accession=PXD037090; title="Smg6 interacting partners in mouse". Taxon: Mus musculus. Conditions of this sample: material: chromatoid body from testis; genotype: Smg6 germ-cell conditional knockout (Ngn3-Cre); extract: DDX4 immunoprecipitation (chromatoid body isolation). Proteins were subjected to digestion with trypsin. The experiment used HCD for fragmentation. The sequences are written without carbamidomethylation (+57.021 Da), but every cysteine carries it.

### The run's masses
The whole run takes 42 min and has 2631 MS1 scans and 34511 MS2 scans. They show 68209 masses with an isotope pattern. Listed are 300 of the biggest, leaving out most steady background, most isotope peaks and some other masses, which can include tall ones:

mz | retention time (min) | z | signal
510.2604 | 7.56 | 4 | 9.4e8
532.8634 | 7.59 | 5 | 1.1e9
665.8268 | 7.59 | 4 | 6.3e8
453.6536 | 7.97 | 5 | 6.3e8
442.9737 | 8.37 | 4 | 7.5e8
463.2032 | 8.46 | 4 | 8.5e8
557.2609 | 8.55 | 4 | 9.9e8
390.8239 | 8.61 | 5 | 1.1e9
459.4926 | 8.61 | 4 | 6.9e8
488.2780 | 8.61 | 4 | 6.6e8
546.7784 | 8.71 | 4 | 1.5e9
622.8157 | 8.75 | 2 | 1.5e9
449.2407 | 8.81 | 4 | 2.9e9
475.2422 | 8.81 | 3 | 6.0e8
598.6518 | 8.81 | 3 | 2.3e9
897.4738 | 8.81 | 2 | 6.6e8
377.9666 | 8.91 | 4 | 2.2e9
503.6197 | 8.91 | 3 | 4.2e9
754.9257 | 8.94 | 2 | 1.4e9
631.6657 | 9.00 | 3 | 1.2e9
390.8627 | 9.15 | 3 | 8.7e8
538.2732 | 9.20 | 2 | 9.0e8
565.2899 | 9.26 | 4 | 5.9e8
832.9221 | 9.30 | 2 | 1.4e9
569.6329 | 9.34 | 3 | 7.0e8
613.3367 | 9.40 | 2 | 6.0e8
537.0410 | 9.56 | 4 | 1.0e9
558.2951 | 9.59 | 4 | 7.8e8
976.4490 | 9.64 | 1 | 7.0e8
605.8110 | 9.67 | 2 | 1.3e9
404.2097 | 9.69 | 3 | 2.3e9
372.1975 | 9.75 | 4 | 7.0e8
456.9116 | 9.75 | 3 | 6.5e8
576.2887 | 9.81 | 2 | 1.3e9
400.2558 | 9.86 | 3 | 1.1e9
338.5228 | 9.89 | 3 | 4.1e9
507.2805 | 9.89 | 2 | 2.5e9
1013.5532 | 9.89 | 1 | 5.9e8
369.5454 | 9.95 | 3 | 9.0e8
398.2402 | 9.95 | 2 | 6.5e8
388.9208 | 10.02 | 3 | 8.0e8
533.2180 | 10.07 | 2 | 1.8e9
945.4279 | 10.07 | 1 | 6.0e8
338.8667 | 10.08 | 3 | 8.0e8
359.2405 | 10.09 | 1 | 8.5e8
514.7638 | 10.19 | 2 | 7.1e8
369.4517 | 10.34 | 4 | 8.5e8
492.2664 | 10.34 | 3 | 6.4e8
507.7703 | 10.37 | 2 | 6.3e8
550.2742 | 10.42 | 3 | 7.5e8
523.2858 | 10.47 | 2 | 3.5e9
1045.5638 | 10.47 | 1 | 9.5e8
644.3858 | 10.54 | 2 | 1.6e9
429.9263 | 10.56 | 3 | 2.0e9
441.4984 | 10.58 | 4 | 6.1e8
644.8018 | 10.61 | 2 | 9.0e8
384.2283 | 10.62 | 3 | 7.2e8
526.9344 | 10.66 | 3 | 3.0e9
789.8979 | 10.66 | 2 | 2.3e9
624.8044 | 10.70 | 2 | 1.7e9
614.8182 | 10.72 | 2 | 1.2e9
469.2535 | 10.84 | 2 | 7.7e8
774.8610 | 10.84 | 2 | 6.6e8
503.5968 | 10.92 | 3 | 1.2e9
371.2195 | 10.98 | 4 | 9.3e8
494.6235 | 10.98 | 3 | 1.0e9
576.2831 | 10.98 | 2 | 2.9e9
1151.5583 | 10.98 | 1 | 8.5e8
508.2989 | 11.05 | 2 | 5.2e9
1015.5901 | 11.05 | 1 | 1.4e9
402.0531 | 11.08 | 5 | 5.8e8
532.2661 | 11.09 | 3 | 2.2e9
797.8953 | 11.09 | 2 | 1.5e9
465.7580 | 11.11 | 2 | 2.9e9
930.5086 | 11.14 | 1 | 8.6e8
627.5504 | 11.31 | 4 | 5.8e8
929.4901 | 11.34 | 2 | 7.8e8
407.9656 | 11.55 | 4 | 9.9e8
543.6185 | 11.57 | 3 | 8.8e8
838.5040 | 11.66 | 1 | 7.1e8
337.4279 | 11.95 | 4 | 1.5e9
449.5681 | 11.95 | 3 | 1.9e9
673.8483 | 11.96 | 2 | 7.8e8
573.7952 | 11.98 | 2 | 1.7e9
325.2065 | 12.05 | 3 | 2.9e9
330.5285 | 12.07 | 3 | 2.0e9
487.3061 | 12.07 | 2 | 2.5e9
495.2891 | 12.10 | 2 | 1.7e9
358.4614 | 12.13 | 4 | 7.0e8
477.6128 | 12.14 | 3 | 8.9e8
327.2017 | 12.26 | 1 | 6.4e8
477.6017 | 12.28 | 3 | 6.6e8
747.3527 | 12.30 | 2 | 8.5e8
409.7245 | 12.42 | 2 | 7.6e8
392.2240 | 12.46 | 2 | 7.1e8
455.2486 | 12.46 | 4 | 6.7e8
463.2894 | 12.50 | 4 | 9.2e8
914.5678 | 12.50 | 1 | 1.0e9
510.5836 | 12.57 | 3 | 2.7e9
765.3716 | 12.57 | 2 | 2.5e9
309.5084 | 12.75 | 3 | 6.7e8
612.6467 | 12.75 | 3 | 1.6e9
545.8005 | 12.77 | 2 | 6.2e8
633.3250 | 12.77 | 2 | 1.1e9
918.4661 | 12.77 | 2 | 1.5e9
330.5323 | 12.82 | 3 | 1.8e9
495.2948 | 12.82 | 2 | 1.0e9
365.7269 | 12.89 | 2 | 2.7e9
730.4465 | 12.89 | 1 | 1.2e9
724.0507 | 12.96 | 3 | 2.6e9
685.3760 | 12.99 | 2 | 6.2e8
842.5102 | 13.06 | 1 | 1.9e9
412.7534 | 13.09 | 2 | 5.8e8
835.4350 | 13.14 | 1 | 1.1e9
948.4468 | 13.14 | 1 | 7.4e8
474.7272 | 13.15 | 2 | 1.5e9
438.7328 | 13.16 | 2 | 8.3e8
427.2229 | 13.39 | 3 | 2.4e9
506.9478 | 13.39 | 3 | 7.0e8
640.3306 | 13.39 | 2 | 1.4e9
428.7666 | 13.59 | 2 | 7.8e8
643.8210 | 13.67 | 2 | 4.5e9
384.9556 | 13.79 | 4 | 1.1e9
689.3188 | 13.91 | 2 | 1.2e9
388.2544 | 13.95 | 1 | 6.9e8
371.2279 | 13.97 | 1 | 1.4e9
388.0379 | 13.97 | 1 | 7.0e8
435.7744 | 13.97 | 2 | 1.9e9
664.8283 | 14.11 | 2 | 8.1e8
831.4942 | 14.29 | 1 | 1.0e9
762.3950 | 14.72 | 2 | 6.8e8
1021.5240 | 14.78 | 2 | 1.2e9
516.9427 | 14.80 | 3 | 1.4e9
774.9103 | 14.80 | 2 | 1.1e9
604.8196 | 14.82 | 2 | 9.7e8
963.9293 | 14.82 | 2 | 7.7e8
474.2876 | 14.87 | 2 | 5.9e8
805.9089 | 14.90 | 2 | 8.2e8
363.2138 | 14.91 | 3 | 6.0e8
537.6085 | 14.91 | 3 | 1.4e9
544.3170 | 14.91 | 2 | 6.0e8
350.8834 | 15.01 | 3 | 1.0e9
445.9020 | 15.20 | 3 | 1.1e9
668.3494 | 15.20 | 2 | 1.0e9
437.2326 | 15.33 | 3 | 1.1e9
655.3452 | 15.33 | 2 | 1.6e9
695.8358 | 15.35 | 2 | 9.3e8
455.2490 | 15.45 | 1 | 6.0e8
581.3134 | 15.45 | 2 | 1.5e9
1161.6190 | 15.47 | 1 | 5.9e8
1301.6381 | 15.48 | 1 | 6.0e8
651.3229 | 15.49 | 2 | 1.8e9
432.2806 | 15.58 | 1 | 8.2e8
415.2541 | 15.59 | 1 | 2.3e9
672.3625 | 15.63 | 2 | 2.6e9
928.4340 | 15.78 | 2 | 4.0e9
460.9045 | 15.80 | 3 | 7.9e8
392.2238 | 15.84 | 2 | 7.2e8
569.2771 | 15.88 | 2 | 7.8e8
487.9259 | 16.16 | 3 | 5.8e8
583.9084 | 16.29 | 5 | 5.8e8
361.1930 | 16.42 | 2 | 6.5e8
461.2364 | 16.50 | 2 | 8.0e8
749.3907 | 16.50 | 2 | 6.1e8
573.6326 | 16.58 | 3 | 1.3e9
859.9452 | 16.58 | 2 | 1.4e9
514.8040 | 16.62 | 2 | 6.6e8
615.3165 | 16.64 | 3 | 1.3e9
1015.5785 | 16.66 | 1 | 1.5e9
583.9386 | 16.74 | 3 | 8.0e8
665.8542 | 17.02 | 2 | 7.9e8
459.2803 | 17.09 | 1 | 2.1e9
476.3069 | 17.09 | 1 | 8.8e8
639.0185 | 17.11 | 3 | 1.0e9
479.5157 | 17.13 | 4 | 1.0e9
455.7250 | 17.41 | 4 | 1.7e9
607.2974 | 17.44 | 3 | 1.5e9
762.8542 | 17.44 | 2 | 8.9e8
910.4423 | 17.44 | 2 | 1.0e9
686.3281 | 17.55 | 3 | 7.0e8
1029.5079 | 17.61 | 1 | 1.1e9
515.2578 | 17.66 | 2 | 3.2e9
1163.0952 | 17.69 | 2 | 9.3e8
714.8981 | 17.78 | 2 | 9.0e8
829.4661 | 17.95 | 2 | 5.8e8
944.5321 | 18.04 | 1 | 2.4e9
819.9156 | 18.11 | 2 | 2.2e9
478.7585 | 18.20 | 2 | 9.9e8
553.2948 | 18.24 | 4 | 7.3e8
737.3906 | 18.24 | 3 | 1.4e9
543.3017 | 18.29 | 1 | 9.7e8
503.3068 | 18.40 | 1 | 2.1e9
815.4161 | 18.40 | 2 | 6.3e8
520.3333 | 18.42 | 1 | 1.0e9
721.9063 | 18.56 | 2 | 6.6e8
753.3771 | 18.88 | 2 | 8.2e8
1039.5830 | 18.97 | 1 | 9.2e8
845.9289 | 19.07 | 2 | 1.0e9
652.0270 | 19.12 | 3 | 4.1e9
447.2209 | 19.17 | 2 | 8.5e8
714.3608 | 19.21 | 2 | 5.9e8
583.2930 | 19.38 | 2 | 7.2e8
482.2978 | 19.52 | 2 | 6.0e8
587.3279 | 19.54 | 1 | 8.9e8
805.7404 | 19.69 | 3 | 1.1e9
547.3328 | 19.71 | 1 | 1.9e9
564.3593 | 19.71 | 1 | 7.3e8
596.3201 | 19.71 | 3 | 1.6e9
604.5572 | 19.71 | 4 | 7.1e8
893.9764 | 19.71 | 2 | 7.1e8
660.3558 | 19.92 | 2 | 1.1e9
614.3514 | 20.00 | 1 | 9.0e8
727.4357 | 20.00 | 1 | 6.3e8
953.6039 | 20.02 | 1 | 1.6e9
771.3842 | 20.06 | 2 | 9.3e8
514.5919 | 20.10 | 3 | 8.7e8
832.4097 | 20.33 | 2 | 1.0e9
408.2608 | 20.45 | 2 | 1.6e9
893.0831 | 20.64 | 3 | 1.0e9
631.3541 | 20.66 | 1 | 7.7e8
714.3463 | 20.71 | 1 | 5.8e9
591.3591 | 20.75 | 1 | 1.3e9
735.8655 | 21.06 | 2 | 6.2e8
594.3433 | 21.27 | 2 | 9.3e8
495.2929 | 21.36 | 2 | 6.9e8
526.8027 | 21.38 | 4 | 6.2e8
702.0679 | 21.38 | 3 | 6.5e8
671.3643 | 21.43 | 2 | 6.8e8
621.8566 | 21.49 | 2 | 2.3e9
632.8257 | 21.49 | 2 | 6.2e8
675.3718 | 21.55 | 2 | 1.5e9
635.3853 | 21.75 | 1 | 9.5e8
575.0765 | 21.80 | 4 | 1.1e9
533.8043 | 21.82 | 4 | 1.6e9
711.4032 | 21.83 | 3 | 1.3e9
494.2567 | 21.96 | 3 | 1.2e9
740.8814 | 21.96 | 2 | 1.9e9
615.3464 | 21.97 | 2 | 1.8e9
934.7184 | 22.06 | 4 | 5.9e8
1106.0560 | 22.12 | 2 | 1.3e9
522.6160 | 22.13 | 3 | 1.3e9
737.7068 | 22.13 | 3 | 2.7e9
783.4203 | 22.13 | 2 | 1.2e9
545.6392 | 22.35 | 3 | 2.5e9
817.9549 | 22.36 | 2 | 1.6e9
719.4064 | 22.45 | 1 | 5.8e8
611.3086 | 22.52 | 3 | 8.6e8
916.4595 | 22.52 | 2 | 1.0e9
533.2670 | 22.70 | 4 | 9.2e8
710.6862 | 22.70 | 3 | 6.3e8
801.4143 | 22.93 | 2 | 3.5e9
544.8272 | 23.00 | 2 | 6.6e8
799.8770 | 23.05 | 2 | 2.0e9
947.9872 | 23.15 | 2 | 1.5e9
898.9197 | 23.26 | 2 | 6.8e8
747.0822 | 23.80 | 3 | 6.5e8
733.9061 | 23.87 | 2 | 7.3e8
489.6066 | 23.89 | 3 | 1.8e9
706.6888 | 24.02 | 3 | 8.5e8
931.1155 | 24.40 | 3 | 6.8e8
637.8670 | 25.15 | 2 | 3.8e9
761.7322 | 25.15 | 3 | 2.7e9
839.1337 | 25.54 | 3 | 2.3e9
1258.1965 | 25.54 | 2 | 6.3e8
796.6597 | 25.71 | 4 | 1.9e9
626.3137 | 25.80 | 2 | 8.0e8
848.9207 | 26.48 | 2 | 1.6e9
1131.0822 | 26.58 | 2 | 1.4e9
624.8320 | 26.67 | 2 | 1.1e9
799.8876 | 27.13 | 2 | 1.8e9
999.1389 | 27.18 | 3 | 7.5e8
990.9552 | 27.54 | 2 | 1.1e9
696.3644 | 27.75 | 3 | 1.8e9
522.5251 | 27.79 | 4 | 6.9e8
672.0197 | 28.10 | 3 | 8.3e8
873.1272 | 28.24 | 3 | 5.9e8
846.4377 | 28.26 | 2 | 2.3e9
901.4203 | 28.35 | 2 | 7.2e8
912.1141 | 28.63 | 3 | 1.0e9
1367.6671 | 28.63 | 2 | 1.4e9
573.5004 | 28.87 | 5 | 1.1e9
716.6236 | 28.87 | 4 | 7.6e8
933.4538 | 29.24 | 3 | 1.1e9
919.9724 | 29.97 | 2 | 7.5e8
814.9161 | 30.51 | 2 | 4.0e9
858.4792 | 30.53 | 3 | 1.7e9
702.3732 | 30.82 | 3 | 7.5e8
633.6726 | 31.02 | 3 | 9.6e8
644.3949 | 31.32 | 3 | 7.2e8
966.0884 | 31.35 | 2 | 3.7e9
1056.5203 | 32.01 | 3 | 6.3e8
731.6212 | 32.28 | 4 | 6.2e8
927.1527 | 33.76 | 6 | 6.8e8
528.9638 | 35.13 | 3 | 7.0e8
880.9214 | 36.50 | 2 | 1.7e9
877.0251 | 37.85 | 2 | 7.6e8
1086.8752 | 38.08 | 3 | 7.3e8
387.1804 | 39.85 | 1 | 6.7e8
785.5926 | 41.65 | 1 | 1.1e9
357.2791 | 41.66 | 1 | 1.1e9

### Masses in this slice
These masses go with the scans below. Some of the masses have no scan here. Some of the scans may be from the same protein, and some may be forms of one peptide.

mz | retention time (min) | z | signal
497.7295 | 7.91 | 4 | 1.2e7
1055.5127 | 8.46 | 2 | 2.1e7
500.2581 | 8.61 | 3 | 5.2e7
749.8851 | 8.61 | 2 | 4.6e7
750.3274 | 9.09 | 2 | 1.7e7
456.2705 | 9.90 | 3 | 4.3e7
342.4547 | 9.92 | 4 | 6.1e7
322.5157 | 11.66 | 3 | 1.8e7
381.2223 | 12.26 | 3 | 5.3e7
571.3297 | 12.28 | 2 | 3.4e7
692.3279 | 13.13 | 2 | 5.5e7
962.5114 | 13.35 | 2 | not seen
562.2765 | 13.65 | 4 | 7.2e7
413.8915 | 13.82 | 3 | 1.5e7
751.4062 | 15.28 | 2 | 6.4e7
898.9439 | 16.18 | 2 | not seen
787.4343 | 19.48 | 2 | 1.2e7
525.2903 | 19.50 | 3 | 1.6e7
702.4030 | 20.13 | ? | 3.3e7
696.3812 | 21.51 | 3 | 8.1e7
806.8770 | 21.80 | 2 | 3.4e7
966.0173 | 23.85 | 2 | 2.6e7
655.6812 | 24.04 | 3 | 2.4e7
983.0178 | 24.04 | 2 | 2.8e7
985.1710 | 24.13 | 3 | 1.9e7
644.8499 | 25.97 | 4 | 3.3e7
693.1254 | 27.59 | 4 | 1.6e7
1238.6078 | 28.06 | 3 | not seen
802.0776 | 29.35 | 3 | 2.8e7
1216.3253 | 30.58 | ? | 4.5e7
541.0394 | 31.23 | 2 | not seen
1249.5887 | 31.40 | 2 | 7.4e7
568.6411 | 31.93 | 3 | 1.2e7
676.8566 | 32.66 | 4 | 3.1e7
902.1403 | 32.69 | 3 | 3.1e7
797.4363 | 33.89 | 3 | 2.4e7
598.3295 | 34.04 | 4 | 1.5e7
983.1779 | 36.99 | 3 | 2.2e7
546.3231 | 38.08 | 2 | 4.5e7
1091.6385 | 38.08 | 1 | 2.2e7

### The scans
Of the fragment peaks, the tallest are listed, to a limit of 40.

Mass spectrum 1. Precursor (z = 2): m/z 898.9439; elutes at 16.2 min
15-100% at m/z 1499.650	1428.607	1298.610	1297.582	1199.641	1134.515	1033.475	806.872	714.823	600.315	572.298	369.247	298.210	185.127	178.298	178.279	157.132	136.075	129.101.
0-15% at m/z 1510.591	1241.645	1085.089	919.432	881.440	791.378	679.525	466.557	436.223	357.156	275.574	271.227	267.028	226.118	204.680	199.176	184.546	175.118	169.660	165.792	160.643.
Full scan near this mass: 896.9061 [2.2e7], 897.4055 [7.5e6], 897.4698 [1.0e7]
First choice: ALLAMYTNQAEQCRK
Estimated confidence: confident
Fragment assignments: 129.101 y1-H2O; 136.075 imm Y; 157.132 a2; 185.127 b2; 298.210 b3; 369.247 b4; 714.823 y11 2+; 791.378 y6; 806.872 y13 2+; 919.432 y7; 1033.475 y8; 1134.515 y9; 1297.582 y10; 1428.607 y11; 1499.650 y12

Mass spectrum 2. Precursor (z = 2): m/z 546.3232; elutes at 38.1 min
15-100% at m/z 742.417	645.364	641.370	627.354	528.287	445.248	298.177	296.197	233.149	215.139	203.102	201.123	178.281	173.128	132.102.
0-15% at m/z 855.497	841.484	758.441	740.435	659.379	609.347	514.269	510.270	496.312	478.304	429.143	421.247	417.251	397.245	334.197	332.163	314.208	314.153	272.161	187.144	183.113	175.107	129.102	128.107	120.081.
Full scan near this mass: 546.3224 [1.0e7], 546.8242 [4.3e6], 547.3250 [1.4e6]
First choice: VTIMSLLTTL
Estimated confidence: confident
Fragment assignments: 132.102 y1; 173.128 a2; 175.107 TT-CO internal; 183.113 b2-H2O; 201.123 b2; 203.102 TT internal; 215.139 y2-H2O; 233.149 y2; 296.197 b3-H2O; 314.153 IMS-H2O internal; 314.208 b3; 332.163 IMS internal; 334.197 y3; 417.251 a4; 445.248 b4; 514.269 b5-H2O; 627.354 b6-H2O; 645.364 b6; 740.435 b7-H2O; 758.441 b7; 841.484 b8-H2O

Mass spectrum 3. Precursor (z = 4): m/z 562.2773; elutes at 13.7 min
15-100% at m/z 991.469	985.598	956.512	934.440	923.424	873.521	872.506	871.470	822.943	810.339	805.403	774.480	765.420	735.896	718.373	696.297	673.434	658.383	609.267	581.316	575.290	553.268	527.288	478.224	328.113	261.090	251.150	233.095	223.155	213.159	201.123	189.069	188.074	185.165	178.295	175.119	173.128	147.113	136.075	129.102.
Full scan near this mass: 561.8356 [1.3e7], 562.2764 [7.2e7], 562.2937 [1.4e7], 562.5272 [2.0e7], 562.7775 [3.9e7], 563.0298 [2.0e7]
First choice: MEEDPDDVPHGHITSLAVKR
Estimated confidence: probable
Fragment assignments: 175.119 y1; 233.095 a2; 261.090 b2; 328.113 DPD internal; 581.316 y16 3+; 658.383 y12 2+; 673.434 y6; 774.480 y7; 822.943 y15 2+; 871.470 y16 2+
Probably co-isolated: MGESDDSILR, 2+, precursor 561.76. Ions: 189.069 b2; 718.373 y6; 805.403 y7; 934.440 y8; 991.469 y9

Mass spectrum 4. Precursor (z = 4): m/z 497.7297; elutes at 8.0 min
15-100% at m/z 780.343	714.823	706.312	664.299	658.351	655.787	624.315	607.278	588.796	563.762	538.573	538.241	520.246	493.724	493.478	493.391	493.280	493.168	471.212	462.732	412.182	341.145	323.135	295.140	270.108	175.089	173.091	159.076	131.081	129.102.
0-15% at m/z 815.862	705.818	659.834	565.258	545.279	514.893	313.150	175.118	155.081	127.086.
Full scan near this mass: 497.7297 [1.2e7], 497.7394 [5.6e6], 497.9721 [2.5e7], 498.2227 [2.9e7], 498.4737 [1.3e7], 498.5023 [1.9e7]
First choice: KMDEDRPQETAGQHSMK
Estimated confidence: possible
Fragment assignments: 129.102 y1-H2O; 493.478 prec-NH3 4+; 493.724 prec-NH3 4+ M+1; 538.573 y14 3+; 565.258 b9 2+; 607.278 y11 2+

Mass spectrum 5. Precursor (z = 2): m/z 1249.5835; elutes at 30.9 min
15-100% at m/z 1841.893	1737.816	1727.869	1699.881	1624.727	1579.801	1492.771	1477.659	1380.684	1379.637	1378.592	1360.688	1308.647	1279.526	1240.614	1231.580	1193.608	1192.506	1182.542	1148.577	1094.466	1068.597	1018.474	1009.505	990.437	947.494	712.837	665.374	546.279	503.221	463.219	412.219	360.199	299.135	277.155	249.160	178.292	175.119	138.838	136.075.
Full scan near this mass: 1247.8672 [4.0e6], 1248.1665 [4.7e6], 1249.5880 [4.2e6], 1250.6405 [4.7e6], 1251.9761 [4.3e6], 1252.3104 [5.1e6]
First choice: YLADPSNLFVVSSDFCHWGQR
Estimated confidence: confident
Fragment assignments: 136.075 imm Y; 175.119 y1; 249.160 a2; 277.155 b2; 299.135 PSN internal; 360.199 y3; 412.219 PSNL internal; 463.219 b4; 546.279 y4; 990.437 y7; 1018.474 y17 2+; 1192.506 y9; 1279.526 y10; 1378.592 y11; 1477.659 y12; 1624.727 y13; 1737.816 y14

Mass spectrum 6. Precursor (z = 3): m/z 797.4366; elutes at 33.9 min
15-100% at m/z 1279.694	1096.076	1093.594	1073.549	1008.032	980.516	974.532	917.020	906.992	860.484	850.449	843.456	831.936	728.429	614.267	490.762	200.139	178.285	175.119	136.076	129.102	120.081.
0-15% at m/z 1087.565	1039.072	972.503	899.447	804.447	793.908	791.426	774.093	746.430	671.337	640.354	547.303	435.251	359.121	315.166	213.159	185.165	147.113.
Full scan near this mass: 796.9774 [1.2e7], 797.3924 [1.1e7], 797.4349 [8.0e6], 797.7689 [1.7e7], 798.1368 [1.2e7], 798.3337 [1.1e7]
First choice: AKDQDILDLVSVLHDPETLLR
Estimated confidence: confident
Fragment assignments: 175.119 y1; 185.165 LV-CO internal; 200.139 b2; 213.159 LV internal; 315.166 b3; 359.121 DQD internal; 490.762 y8 2+; 547.303 y9 2+; 640.354 y11 2+; 671.337 b6; 728.429 y6; 746.430 y13 2+; 791.426 prec-H2O 3+; 831.936 b15 2+; 843.456 y7; 860.484 y15 2+; 899.447 b8; 917.020 y16 2+; 974.532 y17 2+; 980.516 y8; 1087.565 y19-NH3 2+; 1093.594 y9; 1096.076 y19 2+; 1279.694 y11

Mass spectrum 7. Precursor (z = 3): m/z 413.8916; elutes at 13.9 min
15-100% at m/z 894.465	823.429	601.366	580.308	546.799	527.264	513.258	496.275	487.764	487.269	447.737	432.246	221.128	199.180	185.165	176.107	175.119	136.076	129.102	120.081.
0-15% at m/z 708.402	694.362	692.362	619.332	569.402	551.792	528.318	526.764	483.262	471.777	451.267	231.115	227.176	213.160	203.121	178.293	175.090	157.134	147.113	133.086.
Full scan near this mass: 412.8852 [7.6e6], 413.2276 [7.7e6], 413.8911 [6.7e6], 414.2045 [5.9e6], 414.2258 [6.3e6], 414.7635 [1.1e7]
First choice: FTQNLSAFRR
Estimated confidence: probable
Fragment assignments: 120.081 imm F; 175.119 y1; 221.128 a2; 231.115 b2-H2O; 432.246 y7 2+; 487.269 y8-H2O 2+; 487.764 y8-NH3 2+; 496.275 y8 2+; 546.799 y9 2+; 619.332 y5-NH3

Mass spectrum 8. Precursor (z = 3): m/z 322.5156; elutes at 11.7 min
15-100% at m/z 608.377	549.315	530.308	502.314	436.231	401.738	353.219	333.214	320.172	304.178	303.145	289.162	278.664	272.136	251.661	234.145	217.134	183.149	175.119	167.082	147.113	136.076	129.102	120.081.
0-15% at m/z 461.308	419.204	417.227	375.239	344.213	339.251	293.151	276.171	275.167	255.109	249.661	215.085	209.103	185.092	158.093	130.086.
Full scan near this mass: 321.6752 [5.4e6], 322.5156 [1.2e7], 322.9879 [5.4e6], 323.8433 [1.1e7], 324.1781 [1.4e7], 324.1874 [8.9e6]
First choice: YRPLFNR
Estimated confidence: confident
Fragment assignments: 120.081 imm F; 136.076 imm Y; 158.093 y1-NH3; 175.119 y1; 272.136 y2-NH3; 289.162 y2; 303.145 b2-NH3; 320.172 b2; 401.738 y6 2+; 417.227 b3; 419.204 y3-NH3; 436.231 y3; 502.314 a4; 530.308 b4; 549.315 y4

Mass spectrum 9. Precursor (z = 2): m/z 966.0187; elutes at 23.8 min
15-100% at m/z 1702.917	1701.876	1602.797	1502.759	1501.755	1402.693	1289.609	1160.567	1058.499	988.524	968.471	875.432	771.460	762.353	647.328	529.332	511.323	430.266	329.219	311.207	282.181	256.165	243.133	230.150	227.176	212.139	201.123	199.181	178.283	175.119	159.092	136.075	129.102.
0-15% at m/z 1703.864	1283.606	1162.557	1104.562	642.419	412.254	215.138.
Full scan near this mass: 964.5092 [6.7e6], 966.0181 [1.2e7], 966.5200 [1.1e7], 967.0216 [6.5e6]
First choice: TKVTVLEGDILDAQCLR
Estimated confidence: confident
Fragment assignments: 175.119 y1; 199.181 IL-CO internal; 201.123 VT internal; 212.139 b2-H2O; 215.138 LE-CO internal; 227.176 IL internal; 230.150 b2; 243.133 LE internal; 311.207 b3-H2O; 329.219 b3; 412.254 b4-H2O; 430.266 b4; 511.323 b5-H2O; 529.332 b5; 642.419 b6; 647.328 y5; 762.353 y6; 771.460 b7; 875.432 y7; 988.524 y8; 1160.567 y10; 1289.609 y11; 1402.693 y12; 1501.755 y13; 1502.759 y13 M+1; 1602.797 y14; 1701.876 y15

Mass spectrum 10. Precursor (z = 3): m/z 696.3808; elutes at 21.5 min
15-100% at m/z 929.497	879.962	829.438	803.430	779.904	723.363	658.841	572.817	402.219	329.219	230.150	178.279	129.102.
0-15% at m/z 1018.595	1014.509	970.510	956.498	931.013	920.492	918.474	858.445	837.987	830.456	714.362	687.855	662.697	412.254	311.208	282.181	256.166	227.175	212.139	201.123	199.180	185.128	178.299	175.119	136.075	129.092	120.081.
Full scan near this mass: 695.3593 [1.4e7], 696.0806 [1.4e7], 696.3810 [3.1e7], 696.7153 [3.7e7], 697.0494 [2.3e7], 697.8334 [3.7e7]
Compared with scan 9, the neutral mass is about 156.10 Da heavier. Shared peaks include scan 9's b2, b3 and y1. Moved by the same mass: scan 9's y5 to 803.430 (y6 here).
First choice: TKVTVLEGDILDAQCLRR
Estimated confidence: confident
Fragment assignments: 175.119 y1; 199.180 IL-CO internal; 201.123 VT internal; 212.139 b2-H2O; 227.175 IL internal; 230.150 b2; 256.166 b5-H2O 2+; 311.208 b3-H2O; 329.219 b3; 402.219 y6 2+; 412.254 b4-H2O; 572.817 y9 2+; 658.841 y11 2+; 662.697 y17 3+; 714.362 y12-H2O 2+; 723.363 y12 2+; 779.904 y13 2+; 803.430 y6; 829.438 y14 2+; 879.962 y15 2+; 920.492 y16-H2O 2+; 929.497 y16 2+; 1014.509 y8-NH3

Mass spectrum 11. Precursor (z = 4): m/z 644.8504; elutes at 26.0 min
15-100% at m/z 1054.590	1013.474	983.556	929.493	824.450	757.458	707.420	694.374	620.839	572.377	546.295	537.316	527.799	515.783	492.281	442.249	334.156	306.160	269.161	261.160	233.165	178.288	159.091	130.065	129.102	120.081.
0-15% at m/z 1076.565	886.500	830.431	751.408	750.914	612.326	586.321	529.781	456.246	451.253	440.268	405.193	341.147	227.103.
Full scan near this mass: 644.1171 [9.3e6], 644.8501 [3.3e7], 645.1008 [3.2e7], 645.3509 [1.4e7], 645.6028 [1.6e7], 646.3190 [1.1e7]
First choice: FISPQLRM[Oxidation]SFIVFSTRGTTLMK
Estimated confidence: possible
Fragment assignments: 120.081 imm F; 129.102 y1-H2O; 233.165 a2; 261.160 b2; 492.281 y4; 529.781 b9-H2O 2+; 612.326 b10 2+; 620.839 y11 2+; 750.914 y13 2+; 1076.565 b9

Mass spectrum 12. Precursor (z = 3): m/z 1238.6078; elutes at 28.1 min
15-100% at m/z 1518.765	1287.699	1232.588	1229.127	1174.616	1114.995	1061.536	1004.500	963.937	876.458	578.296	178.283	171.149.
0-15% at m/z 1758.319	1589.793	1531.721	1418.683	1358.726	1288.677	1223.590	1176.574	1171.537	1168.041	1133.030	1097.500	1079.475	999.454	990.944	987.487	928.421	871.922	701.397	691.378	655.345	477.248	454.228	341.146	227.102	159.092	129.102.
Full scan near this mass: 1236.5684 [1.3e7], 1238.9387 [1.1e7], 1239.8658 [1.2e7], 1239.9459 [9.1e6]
First choice: VVPENLGLQEGTHELCYNAACALIGQGQLTQAMK
Estimated confidence: probable
Fragment assignments: 129.102 y1-H2O; 171.149 a2; 227.102 PE internal; 454.228 PENL internal; 477.248 y4; 578.296 y5; 691.378 y6; 876.458 y8; 987.487 y9-NH3; 1004.500 y9; 1061.536 y10; 1097.500 y20-NH3 2+; 1174.616 y11; 1232.588 prec-H2O 3+; 1287.699 y12; 1358.726 y13; 1518.765 y14; 1531.721 y28 2+; 1589.793 y15; 1758.319 y32 2+

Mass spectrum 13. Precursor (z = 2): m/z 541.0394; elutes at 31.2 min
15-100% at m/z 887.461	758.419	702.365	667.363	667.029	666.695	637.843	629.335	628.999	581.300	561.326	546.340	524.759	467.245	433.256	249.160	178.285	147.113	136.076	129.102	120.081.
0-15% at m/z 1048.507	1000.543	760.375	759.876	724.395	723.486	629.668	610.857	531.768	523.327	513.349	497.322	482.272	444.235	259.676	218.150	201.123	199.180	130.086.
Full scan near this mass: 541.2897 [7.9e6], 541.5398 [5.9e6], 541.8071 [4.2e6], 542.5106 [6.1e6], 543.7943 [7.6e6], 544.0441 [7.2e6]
First choice: unassigned

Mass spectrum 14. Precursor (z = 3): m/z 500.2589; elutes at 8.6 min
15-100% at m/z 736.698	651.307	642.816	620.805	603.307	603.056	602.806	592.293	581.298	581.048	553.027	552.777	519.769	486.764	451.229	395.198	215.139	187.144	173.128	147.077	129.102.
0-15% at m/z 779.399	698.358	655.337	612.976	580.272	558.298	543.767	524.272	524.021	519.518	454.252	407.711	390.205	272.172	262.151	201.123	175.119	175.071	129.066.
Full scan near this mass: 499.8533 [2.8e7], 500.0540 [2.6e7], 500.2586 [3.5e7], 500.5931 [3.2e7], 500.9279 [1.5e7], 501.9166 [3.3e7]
First choice: TITPQNAPREESR
Estimated confidence: confident
Fragment assignments: 175.119 y1; 187.144 a2; 215.139 b2; 262.151 y2; 395.198 y10 3+; 524.272 b5-NH3; 543.767 y9 2+; 592.293 y10 2+; 642.816 y11 2+; 655.337 b6

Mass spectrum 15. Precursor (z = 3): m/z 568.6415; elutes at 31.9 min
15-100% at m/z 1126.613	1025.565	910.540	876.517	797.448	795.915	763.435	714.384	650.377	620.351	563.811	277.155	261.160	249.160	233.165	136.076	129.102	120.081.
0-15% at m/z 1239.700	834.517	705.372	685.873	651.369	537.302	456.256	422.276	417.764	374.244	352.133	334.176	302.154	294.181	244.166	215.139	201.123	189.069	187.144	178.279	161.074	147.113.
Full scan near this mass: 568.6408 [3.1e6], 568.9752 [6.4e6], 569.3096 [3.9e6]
First choice: LYGMITDLFIDKFK
Estimated confidence: confident
Fragment assignments: 120.081 imm F; 129.102 y1-H2O; 136.076 imm Y; 147.113 y1; 161.074 GM-CO internal; 187.144 IT-CO internal; 189.069 GM internal; 215.139 IT internal; 233.165 LF-CO internal; 249.160 a2; 261.160 LF internal; 277.155 b2; 294.181 y2; 302.154 GMI internal; 334.176 b3; 352.133 YGM internal; 374.244 LFI internal; 422.276 y3; 537.302 y4; 563.811 y9 2+; 620.351 y10 2+; 685.873 y11 2+; 705.372 y12-H2O 2+; 714.384 y12 2+; 795.915 y13 2+; 797.448 y6; 910.540 y7; 1025.565 y8; 1126.613 y9; 1239.700 y10

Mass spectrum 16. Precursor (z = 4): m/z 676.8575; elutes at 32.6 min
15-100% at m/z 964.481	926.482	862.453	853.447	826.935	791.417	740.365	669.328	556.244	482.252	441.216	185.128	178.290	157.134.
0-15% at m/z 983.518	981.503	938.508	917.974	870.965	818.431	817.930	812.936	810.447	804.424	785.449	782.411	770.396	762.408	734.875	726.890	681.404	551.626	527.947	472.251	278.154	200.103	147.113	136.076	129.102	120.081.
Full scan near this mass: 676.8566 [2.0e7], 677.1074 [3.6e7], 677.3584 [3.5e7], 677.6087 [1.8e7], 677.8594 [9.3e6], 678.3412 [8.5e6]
First choice: LALFHVEQGKTVEEAAQLALDYMK
Estimated confidence: confident
Fragment assignments: 120.081 imm F; 129.102 y1-H2O; 136.076 imm Y; 147.113 y1; 157.134 a2; 185.128 b2; 200.103 AQ internal; 278.154 y2; 441.216 y3; 482.252 y8-H2O 2+; 527.947 b14 3+; 551.626 b15 3+; 556.244 y4; 669.328 y5; 681.404 b6; 726.890 b13 2+; 740.365 y6; 782.411 b14-H2O 2+; 791.417 b14 2+; 810.447 b7; 817.930 b15-H2O 2+; 818.431 b15-H2O 2+ M+1; 826.935 b15 2+; 853.447 y7; 862.453 b16 2+; 917.974 b17-NH3 2+; 926.482 b17 2+; 938.508 b8; 964.481 y8-NH3; 981.503 y8

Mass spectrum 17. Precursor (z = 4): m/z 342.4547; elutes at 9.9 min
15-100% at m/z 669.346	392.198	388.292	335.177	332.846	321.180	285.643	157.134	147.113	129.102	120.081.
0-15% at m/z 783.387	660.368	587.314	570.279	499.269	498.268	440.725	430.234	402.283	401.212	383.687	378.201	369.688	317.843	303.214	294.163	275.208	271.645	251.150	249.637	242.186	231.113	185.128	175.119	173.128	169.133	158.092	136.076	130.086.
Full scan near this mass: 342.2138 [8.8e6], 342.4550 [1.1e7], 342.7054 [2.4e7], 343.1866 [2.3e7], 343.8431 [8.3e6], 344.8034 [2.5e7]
First choice: HRFEVNPVLKK
Estimated confidence: confident
Fragment assignments: 120.081 imm F; 129.102 y1-H2O; 130.086 y1-NH3; 147.113 y1; 242.186 LK internal; 275.208 y2; 285.643 b4 2+; 335.177 b5 2+; 383.687 b6-NH3 2+; 388.292 y3; 392.198 b6 2+; 440.725 b7 2+; 570.279 b4; 669.346 b5; 783.387 b6

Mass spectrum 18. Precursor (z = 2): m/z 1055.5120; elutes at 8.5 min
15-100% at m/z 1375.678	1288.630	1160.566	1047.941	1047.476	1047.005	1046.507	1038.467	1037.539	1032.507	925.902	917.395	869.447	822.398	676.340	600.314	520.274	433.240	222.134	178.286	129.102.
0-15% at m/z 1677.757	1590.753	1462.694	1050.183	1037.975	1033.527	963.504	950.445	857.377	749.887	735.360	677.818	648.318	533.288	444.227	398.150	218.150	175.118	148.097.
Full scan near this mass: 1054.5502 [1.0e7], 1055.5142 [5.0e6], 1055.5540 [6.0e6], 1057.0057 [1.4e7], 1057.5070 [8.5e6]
First choice: VLQERENYQQSSQSSQAK
Estimated confidence: confident
Fragment assignments: 129.102 y1-H2O; 218.150 y2; 433.240 y4; 520.274 y5; 735.360 y7; 822.398 y8; 869.447 b7; 950.445 y9; 1032.507 b8; 1046.507 prec-H2O 2+; 1047.005 prec-NH3 2+; 1160.566 b9; 1288.630 b10; 1375.678 b11; 1462.694 b12; 1590.753 b13; 1677.757 b14

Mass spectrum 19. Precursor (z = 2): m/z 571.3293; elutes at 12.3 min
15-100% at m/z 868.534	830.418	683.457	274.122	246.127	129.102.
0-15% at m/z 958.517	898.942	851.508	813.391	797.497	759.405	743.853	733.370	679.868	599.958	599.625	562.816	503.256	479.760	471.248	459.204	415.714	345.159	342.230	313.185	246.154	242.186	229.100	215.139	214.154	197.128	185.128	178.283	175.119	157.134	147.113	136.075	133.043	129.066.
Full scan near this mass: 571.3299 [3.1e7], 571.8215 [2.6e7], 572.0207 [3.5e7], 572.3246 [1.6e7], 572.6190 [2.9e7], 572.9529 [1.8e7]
First choice: CIANPVKLAR
Estimated confidence: confident
Fragment assignments: 133.043 a1; 175.119 y1; 246.127 a2; 246.154 y2; 274.122 b2; 342.230 y6 2+; 345.159 b3; 459.204 b4; 562.816 prec-NH3 2+; 683.457 y6; 797.497 y7; 851.508 y8-NH3; 868.534 y8

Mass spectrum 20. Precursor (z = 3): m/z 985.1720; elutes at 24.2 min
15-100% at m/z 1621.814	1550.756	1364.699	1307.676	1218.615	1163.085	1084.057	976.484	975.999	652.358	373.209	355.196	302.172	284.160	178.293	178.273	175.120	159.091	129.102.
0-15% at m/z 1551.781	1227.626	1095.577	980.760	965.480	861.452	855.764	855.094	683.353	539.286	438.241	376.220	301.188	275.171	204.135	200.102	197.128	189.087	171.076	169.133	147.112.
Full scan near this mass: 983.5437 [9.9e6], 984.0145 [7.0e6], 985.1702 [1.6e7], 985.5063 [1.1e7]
First choice: STLAQQGTPVYSVAWGPDSEKVLYTAGK
Estimated confidence: confident
Fragment assignments: 129.102 y1-H2O; 147.112 y1; 159.091 imm W; 169.133 PV-CO internal; 171.076 b2-H2O; 189.087 b2; 197.128 PV internal; 200.102 AQ internal; 204.135 y2; 275.171 y3; 284.160 b3-H2O; 302.172 b3; 355.196 b4-H2O; 373.209 b4; 376.220 y4; 539.286 y5; 652.358 y6; 1084.057 y20 2+; 1163.085 y22 2+; 1218.615 y23-NH3 2+; 1307.676 y12; 1364.699 y13; 1550.756 y14; 1621.814 y15

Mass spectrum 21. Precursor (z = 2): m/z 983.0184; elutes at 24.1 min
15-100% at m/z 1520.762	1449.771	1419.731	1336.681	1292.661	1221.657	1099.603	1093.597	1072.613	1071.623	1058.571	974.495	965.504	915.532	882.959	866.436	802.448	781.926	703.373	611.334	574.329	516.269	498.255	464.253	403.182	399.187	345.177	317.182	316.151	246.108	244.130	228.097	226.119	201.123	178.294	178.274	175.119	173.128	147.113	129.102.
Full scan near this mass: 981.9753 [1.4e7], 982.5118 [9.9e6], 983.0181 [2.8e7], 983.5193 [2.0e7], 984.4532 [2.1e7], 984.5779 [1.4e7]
First choice: TVSDLIDQKVYELQASR
Estimated confidence: confident
Fragment assignments: 173.128 a2; 175.119 y1; 201.123 b2; 316.151 SDL internal; 403.182 b4; 498.255 b5-H2O; 516.269 b5; 574.329 y5; 611.334 y10 2+; 703.373 y6; 781.926 y13 2+; 866.436 y7; 882.959 y15 2+; 965.504 y8; 974.495 prec-NH3 2+; 1093.597 y9; 1099.603 b10; 1221.657 y10; 1336.681 y11; 1449.771 y12

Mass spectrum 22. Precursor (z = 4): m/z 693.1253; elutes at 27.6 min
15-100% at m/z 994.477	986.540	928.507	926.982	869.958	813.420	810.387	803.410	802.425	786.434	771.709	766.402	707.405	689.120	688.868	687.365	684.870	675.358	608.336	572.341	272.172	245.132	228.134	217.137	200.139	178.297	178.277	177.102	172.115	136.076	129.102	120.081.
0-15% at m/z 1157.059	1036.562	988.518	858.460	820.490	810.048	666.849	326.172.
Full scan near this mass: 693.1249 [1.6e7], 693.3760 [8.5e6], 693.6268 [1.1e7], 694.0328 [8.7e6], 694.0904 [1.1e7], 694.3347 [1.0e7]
First choice: QNSKDIHTLAQLISAYSLVDPEKAK
Estimated confidence: possible
Fragment assignments: 129.102 y1-H2O; 136.076 imm Y; 200.139 y2-H2O; 572.341 y5; 666.849 b12-NH3 2+; 675.358 b12 2+; 687.365 y6; 688.868 prec-NH3 4+; 689.120 prec-NH3 4+ M+1; 766.402 b14-H2O 2+; 786.434 y7; 802.425 b15-NH3 2+; 858.460 y16-NH3 2+; 926.982 b17-H2O 2+; 986.540 y9

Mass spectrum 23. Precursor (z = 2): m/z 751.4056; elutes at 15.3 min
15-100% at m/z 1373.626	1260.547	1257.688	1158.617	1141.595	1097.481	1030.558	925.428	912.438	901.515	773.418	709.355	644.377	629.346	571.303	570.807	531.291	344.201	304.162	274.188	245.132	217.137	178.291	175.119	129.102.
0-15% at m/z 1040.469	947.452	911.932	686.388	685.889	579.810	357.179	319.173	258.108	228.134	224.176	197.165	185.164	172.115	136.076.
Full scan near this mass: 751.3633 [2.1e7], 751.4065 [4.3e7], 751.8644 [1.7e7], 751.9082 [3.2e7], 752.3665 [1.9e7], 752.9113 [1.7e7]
First choice: MLVQEKELQEVR
Estimated confidence: confident
Fragment assignments: 175.119 y1; 217.137 a2; 228.134 VQ internal; 245.132 b2; 258.108 QE internal; 274.188 y2; 344.201 b3; 357.179 VQE internal; 531.291 y4; 570.807 y9-H2O 2+; 571.303 y9-NH3 2+; 579.810 y9 2+; 629.346 y10 2+; 644.377 y5; 685.889 y11 2+; 686.388 y11 2+ M+1; 773.418 y6; 901.515 y7; 1030.558 y8; 1141.595 y9-NH3; 1158.617 y9; 1257.688 y10

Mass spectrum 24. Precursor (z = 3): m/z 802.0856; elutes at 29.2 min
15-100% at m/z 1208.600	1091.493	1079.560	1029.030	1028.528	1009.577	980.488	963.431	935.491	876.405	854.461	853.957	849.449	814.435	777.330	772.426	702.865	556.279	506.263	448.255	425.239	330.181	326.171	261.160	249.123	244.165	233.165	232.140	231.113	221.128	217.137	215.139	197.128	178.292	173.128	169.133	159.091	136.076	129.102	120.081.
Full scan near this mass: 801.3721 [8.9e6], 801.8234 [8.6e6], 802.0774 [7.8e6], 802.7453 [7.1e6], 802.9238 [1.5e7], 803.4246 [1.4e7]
First choice: FTVWYYPNTIYVDRDILPK selected as M+1
Estimated confidence: probable
Fragment assignments: 120.081 imm F; 129.102 y1-H2O; 136.076 imm Y; 159.091 imm W; 221.128 a2; 231.113 b2-H2O; 244.165 y2; 249.123 b2; 330.181 b3-H2O; 772.426 y13 2+; 853.957 y14 2+; 854.461 y14 2+ M+1; 935.491 y15 2+; 1028.528 y16 2+; 1029.030 y16 2+ M+1

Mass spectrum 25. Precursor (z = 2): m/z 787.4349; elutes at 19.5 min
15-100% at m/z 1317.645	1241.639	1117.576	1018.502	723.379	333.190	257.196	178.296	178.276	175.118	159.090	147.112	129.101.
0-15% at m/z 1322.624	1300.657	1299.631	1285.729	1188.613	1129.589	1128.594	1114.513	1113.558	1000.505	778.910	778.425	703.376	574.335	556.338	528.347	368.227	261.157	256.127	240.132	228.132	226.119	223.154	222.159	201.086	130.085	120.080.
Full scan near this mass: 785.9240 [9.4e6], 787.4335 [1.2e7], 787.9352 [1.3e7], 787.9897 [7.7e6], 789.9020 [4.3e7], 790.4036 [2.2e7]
First choice: KKEAVSDLEQLWK
Estimated confidence: confident
Fragment assignments: 129.101 y1-H2O; 130.085 y1-NH3; 147.112 y1; 159.090 imm W; 201.086 EA internal; 257.196 b2; 333.190 y2; 368.227 b3-H2O; 528.347 a5; 556.338 b5; 574.335 y4; 703.376 y5; 723.379 y12 2+; 778.425 prec-H2O 2+; 778.910 prec-NH3 2+; 1000.505 y8-H2O; 1018.502 y8; 1117.576 y9; 1128.594 b10; 1129.589 b10 M+1; 1188.613 y10; 1241.639 b11; 1299.631 y11-H2O; 1300.657 y11-NH3; 1317.645 y11

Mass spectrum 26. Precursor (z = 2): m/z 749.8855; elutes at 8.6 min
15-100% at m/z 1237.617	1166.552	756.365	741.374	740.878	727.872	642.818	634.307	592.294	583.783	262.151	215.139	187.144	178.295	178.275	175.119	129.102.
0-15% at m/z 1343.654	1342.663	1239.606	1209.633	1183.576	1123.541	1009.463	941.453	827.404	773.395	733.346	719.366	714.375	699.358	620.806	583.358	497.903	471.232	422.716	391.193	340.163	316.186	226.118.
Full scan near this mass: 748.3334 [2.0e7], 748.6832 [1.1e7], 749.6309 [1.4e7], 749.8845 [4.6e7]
Same neutral mass as scan 14, in a different charge state and at about the same time. Shared peaks include scan 14's b2, y1, y2, y10 2+ and y11 2+.
First choice: TITPQNAPREESR
Estimated confidence: confident
Fragment assignments: 175.119 y1; 187.144 a2; 215.139 b2; 226.118 PQ internal; 262.151 y2; 316.186 b3; 340.163 PQN internal; 391.193 y3; 422.716 y7 2+; 583.783 y10-NH3 2+; 592.294 y10 2+; 634.307 y11-NH3 2+; 642.818 y11 2+; 699.358 y12 2+; 740.878 prec-H2O 2+; 741.374 prec-NH3 2+; 756.365 y6-NH3; 773.395 y6; 827.404 y7-NH3; 1166.552 y10-NH3; 1183.576 y10; 1237.617 b11

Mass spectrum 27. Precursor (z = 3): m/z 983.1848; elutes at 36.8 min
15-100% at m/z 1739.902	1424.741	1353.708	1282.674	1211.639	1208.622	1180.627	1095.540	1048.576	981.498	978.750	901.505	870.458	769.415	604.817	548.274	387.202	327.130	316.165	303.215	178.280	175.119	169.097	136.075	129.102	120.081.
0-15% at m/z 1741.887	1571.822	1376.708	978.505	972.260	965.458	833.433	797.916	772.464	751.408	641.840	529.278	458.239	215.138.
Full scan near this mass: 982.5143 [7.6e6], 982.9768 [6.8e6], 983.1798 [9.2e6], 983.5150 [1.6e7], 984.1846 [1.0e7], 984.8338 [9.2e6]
First choice: EILREQPDNIPAFAAAYFENLLEKR
Estimated confidence: confident
Fragment assignments: 120.081 imm F; 136.075 imm Y; 169.097 PA internal; 175.119 y1; 215.138 a2; 303.215 y2; 316.165 PAF internal; 327.130 PDN internal; 387.202 PAFA internal; 458.239 PAFAA internal; 529.278 PAFAAA internal; 548.274 b9 2+; 604.817 b10 2+; 641.840 y10 2+; 751.408 b6-H2O; 769.415 b6; 772.464 y6; 797.916 b14 2+; 833.433 b15 2+; 870.458 y15 2+; 901.505 y7; 981.498 b8; 1048.576 y8; 1095.540 b9; 1180.627 a10; 1208.622 b10; 1211.639 y9; 1282.674 y10; 1353.708 y11; 1376.708 b12; 1424.741 y12; 1571.822 y13; 1739.902 y15

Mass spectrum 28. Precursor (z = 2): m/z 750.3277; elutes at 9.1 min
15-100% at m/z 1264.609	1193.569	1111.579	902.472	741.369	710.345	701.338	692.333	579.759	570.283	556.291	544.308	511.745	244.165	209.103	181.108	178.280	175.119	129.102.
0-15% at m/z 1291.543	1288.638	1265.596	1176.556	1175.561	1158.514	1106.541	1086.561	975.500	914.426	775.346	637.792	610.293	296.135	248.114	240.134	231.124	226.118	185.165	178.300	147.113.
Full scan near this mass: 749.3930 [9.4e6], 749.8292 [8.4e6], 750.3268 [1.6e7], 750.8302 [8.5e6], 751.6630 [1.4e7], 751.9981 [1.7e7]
First choice: HAFCEGDKTCFK
Estimated confidence: unlikely
Fragment assignments: 129.102 y1-H2O; 147.113 y1; 181.108 a2; 209.103 b2; 1291.543 y10

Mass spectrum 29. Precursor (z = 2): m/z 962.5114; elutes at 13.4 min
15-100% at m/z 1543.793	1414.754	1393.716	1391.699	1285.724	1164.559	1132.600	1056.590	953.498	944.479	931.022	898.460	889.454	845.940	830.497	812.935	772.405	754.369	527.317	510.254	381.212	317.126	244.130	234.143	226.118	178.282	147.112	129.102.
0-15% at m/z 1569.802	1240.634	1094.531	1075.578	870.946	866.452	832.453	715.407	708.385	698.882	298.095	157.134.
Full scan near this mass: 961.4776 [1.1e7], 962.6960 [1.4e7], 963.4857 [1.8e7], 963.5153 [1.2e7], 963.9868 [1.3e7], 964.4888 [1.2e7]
First choice: ALDKVFRPETKEEFSK
Estimated confidence: confident
Fragment assignments: 129.102 y1-H2O; 147.112 y1; 157.134 a2; 234.143 y2; 244.130 DK internal; 381.212 y3; 510.254 y4; 527.317 b5; 698.882 b12-H2O 2+; 772.405 b13 2+; 812.935 y13 2+; 845.940 b14 2+; 889.454 b15 2+; 953.498 prec-H2O 2+; 1056.590 b9; 1094.531 y9; 1285.724 b11; 1414.754 b12; 1543.793 b13

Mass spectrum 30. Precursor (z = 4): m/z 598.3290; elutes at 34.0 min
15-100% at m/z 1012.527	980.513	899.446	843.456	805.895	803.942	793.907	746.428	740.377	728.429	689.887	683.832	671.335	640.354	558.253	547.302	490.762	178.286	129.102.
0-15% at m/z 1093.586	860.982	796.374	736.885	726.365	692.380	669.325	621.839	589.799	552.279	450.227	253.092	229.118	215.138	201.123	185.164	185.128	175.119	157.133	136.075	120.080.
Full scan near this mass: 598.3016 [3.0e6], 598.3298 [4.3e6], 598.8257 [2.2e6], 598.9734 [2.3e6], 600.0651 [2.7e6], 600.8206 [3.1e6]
Same neutral mass as scan 6, at another charge and at about the same time. Recurring here: that scan's y1, y6, y7, y8, y8 2+, y9 2+, y11 2+ and y13 2+.
First choice: AKDQDILDLVSVLHDPETLLR
Estimated confidence: confident
Fragment assignments: 175.119 y1; 201.123 DI-CO internal; 215.138 TL internal; 229.118 DI internal; 253.092 HD internal; 450.227 b8 2+; 490.762 y8 2+; 547.302 y9 2+; 558.253 b5; 640.354 y11 2+; 671.335 b6; 689.887 y12 2+; 728.429 y6; 746.428 y13 2+; 803.942 y14 2+; 843.456 y7; 899.446 b8; 980.513 y8; 1012.527 b9

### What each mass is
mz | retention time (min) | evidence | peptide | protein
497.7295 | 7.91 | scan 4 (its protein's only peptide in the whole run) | KMDEDRPQETAGQHSMK (uncertain) | Pcf11, if the peptide is right (rests on one peptide)
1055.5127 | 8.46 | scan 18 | VLQERENYQQSSQSSQAK | Bbs7
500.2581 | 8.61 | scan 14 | TITPQNAPREESR | Bclaf1
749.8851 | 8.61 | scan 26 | TITPQNAPREESR | Bclaf1
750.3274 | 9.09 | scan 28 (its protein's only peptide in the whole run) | HAFCEGDKTCFK (only a guess) | Col19a1, if the peptide is right (rests on one peptide)
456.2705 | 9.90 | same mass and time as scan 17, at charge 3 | HRFEVNPVLKK | Ctps1
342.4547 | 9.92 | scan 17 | HRFEVNPVLKK | Ctps1
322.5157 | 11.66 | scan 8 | YRPLFNR | Hsd3b1
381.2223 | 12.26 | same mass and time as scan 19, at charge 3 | CIANPVKLAR | Asrgl1
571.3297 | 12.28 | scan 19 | CIANPVKLAR | Asrgl1
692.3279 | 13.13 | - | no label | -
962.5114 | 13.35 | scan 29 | ALDKVFRPETKEEFSK | Hsd3b1
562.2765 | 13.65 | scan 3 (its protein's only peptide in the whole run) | MEEDPDDVPHGHITSLAVKR | Naa10 (or a close relative) (rests on one peptide)
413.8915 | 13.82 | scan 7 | FTQNLSAFRR | Xpo7
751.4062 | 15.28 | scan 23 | MLVQEKELQEVR | Hsd3b1
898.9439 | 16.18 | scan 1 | ALLAMYTNQAEQCRK | Srp72
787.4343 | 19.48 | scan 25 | KKEAVSDLEQLWK | Srp72
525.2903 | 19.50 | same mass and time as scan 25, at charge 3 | KKEAVSDLEQLWK | Srp72
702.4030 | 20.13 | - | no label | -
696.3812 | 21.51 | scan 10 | TKVTVLEGDILDAQCLRR | Hsd3b1
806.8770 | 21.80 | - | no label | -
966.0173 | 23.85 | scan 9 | TKVTVLEGDILDAQCLR | Hsd3b1
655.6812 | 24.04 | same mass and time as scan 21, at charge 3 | TVSDLIDQKVYELQASR | Eif3l
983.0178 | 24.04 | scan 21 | TVSDLIDQKVYELQASR | Eif3l
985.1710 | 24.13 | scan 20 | STLAQQGTPVYSVAWGPDSEKVLYTAGK | Ift80
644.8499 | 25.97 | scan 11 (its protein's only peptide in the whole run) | FISPQLRM[Oxidation]SFIVFSTRGTTLMK (uncertain) | Antxr1, if the peptide is right (rests on one peptide)
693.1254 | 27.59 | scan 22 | QNSKDIHTLAQLISAYSLVDPEKAK (uncertain) | Srp72, if the peptide is right
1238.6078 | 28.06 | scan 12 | VVPENLGLQEGTHELCYNAACALIGQGQLTQAMK | Srp72
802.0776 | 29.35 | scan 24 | FTVWYYPNTIYVDRDILPK selected as M+1 | Ift80
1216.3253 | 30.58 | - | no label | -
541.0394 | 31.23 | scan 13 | no label | -
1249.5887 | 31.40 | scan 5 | YLADPSNLFVVSSDFCHWGQR | Memo1
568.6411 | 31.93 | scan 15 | LYGMITDLFIDKFK | Bbs7
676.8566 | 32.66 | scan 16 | LALFHVEQGKTVEEAAQLALDYMK | Asrgl1
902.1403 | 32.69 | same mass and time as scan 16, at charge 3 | LALFHVEQGKTVEEAAQLALDYMK | Asrgl1
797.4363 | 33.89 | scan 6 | AKDQDILDLVSVLHDPETLLR | Hmbs
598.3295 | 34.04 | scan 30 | AKDQDILDLVSVLHDPETLLR | Hmbs
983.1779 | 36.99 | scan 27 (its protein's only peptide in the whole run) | EILREQPDNIPAFAAAYFENLLEKR | Spa17 (rests on one peptide)
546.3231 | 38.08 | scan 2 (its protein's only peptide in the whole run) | VTIMSLLTTL | Srsf3 (rests on one peptide)
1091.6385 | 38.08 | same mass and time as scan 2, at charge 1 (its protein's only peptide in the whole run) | VTIMSLLTTL | Srsf3 (rests on one peptide)

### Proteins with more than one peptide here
- Scans 1, 12 and 25: 3 peptides of Signal recognition particle subunit SRP72 (Srp72, F8VQC1). These scans cover residues 164-197, 311-325 and 463-475 of its 671 residues. Scan 22 may belong here too.
- Scans 8, 9, 10, 23 and 29: 5 peptides of 3 beta-hydroxysteroid dehydrogenase/Delta 5-->4-isomerase type 1 (Hsd3b1, P24815). These scans cover residues 22-49, 54-71 and 311-317 of its 373 residues.
- Scans 15 and 18: 2 peptides of BBSome complex member BBS7 (Bbs7, Q8K2G4). These scans cover residues 356-373 and 670-683 of its 715 residues.
- Scans 16 and 19: 2 peptides of Isoaspartyl peptidase/L-asparaginase (Asrgl1, Q8C0M9). These scans cover residues 114-123 and 250-273 of its 326 residues.
- Scans 20 and 24: 2 peptides of Intraflagellar transport protein 80 homolog (Ift80, Q8K057). These scans cover residues 141-168 and 529-547 of its 777 residues.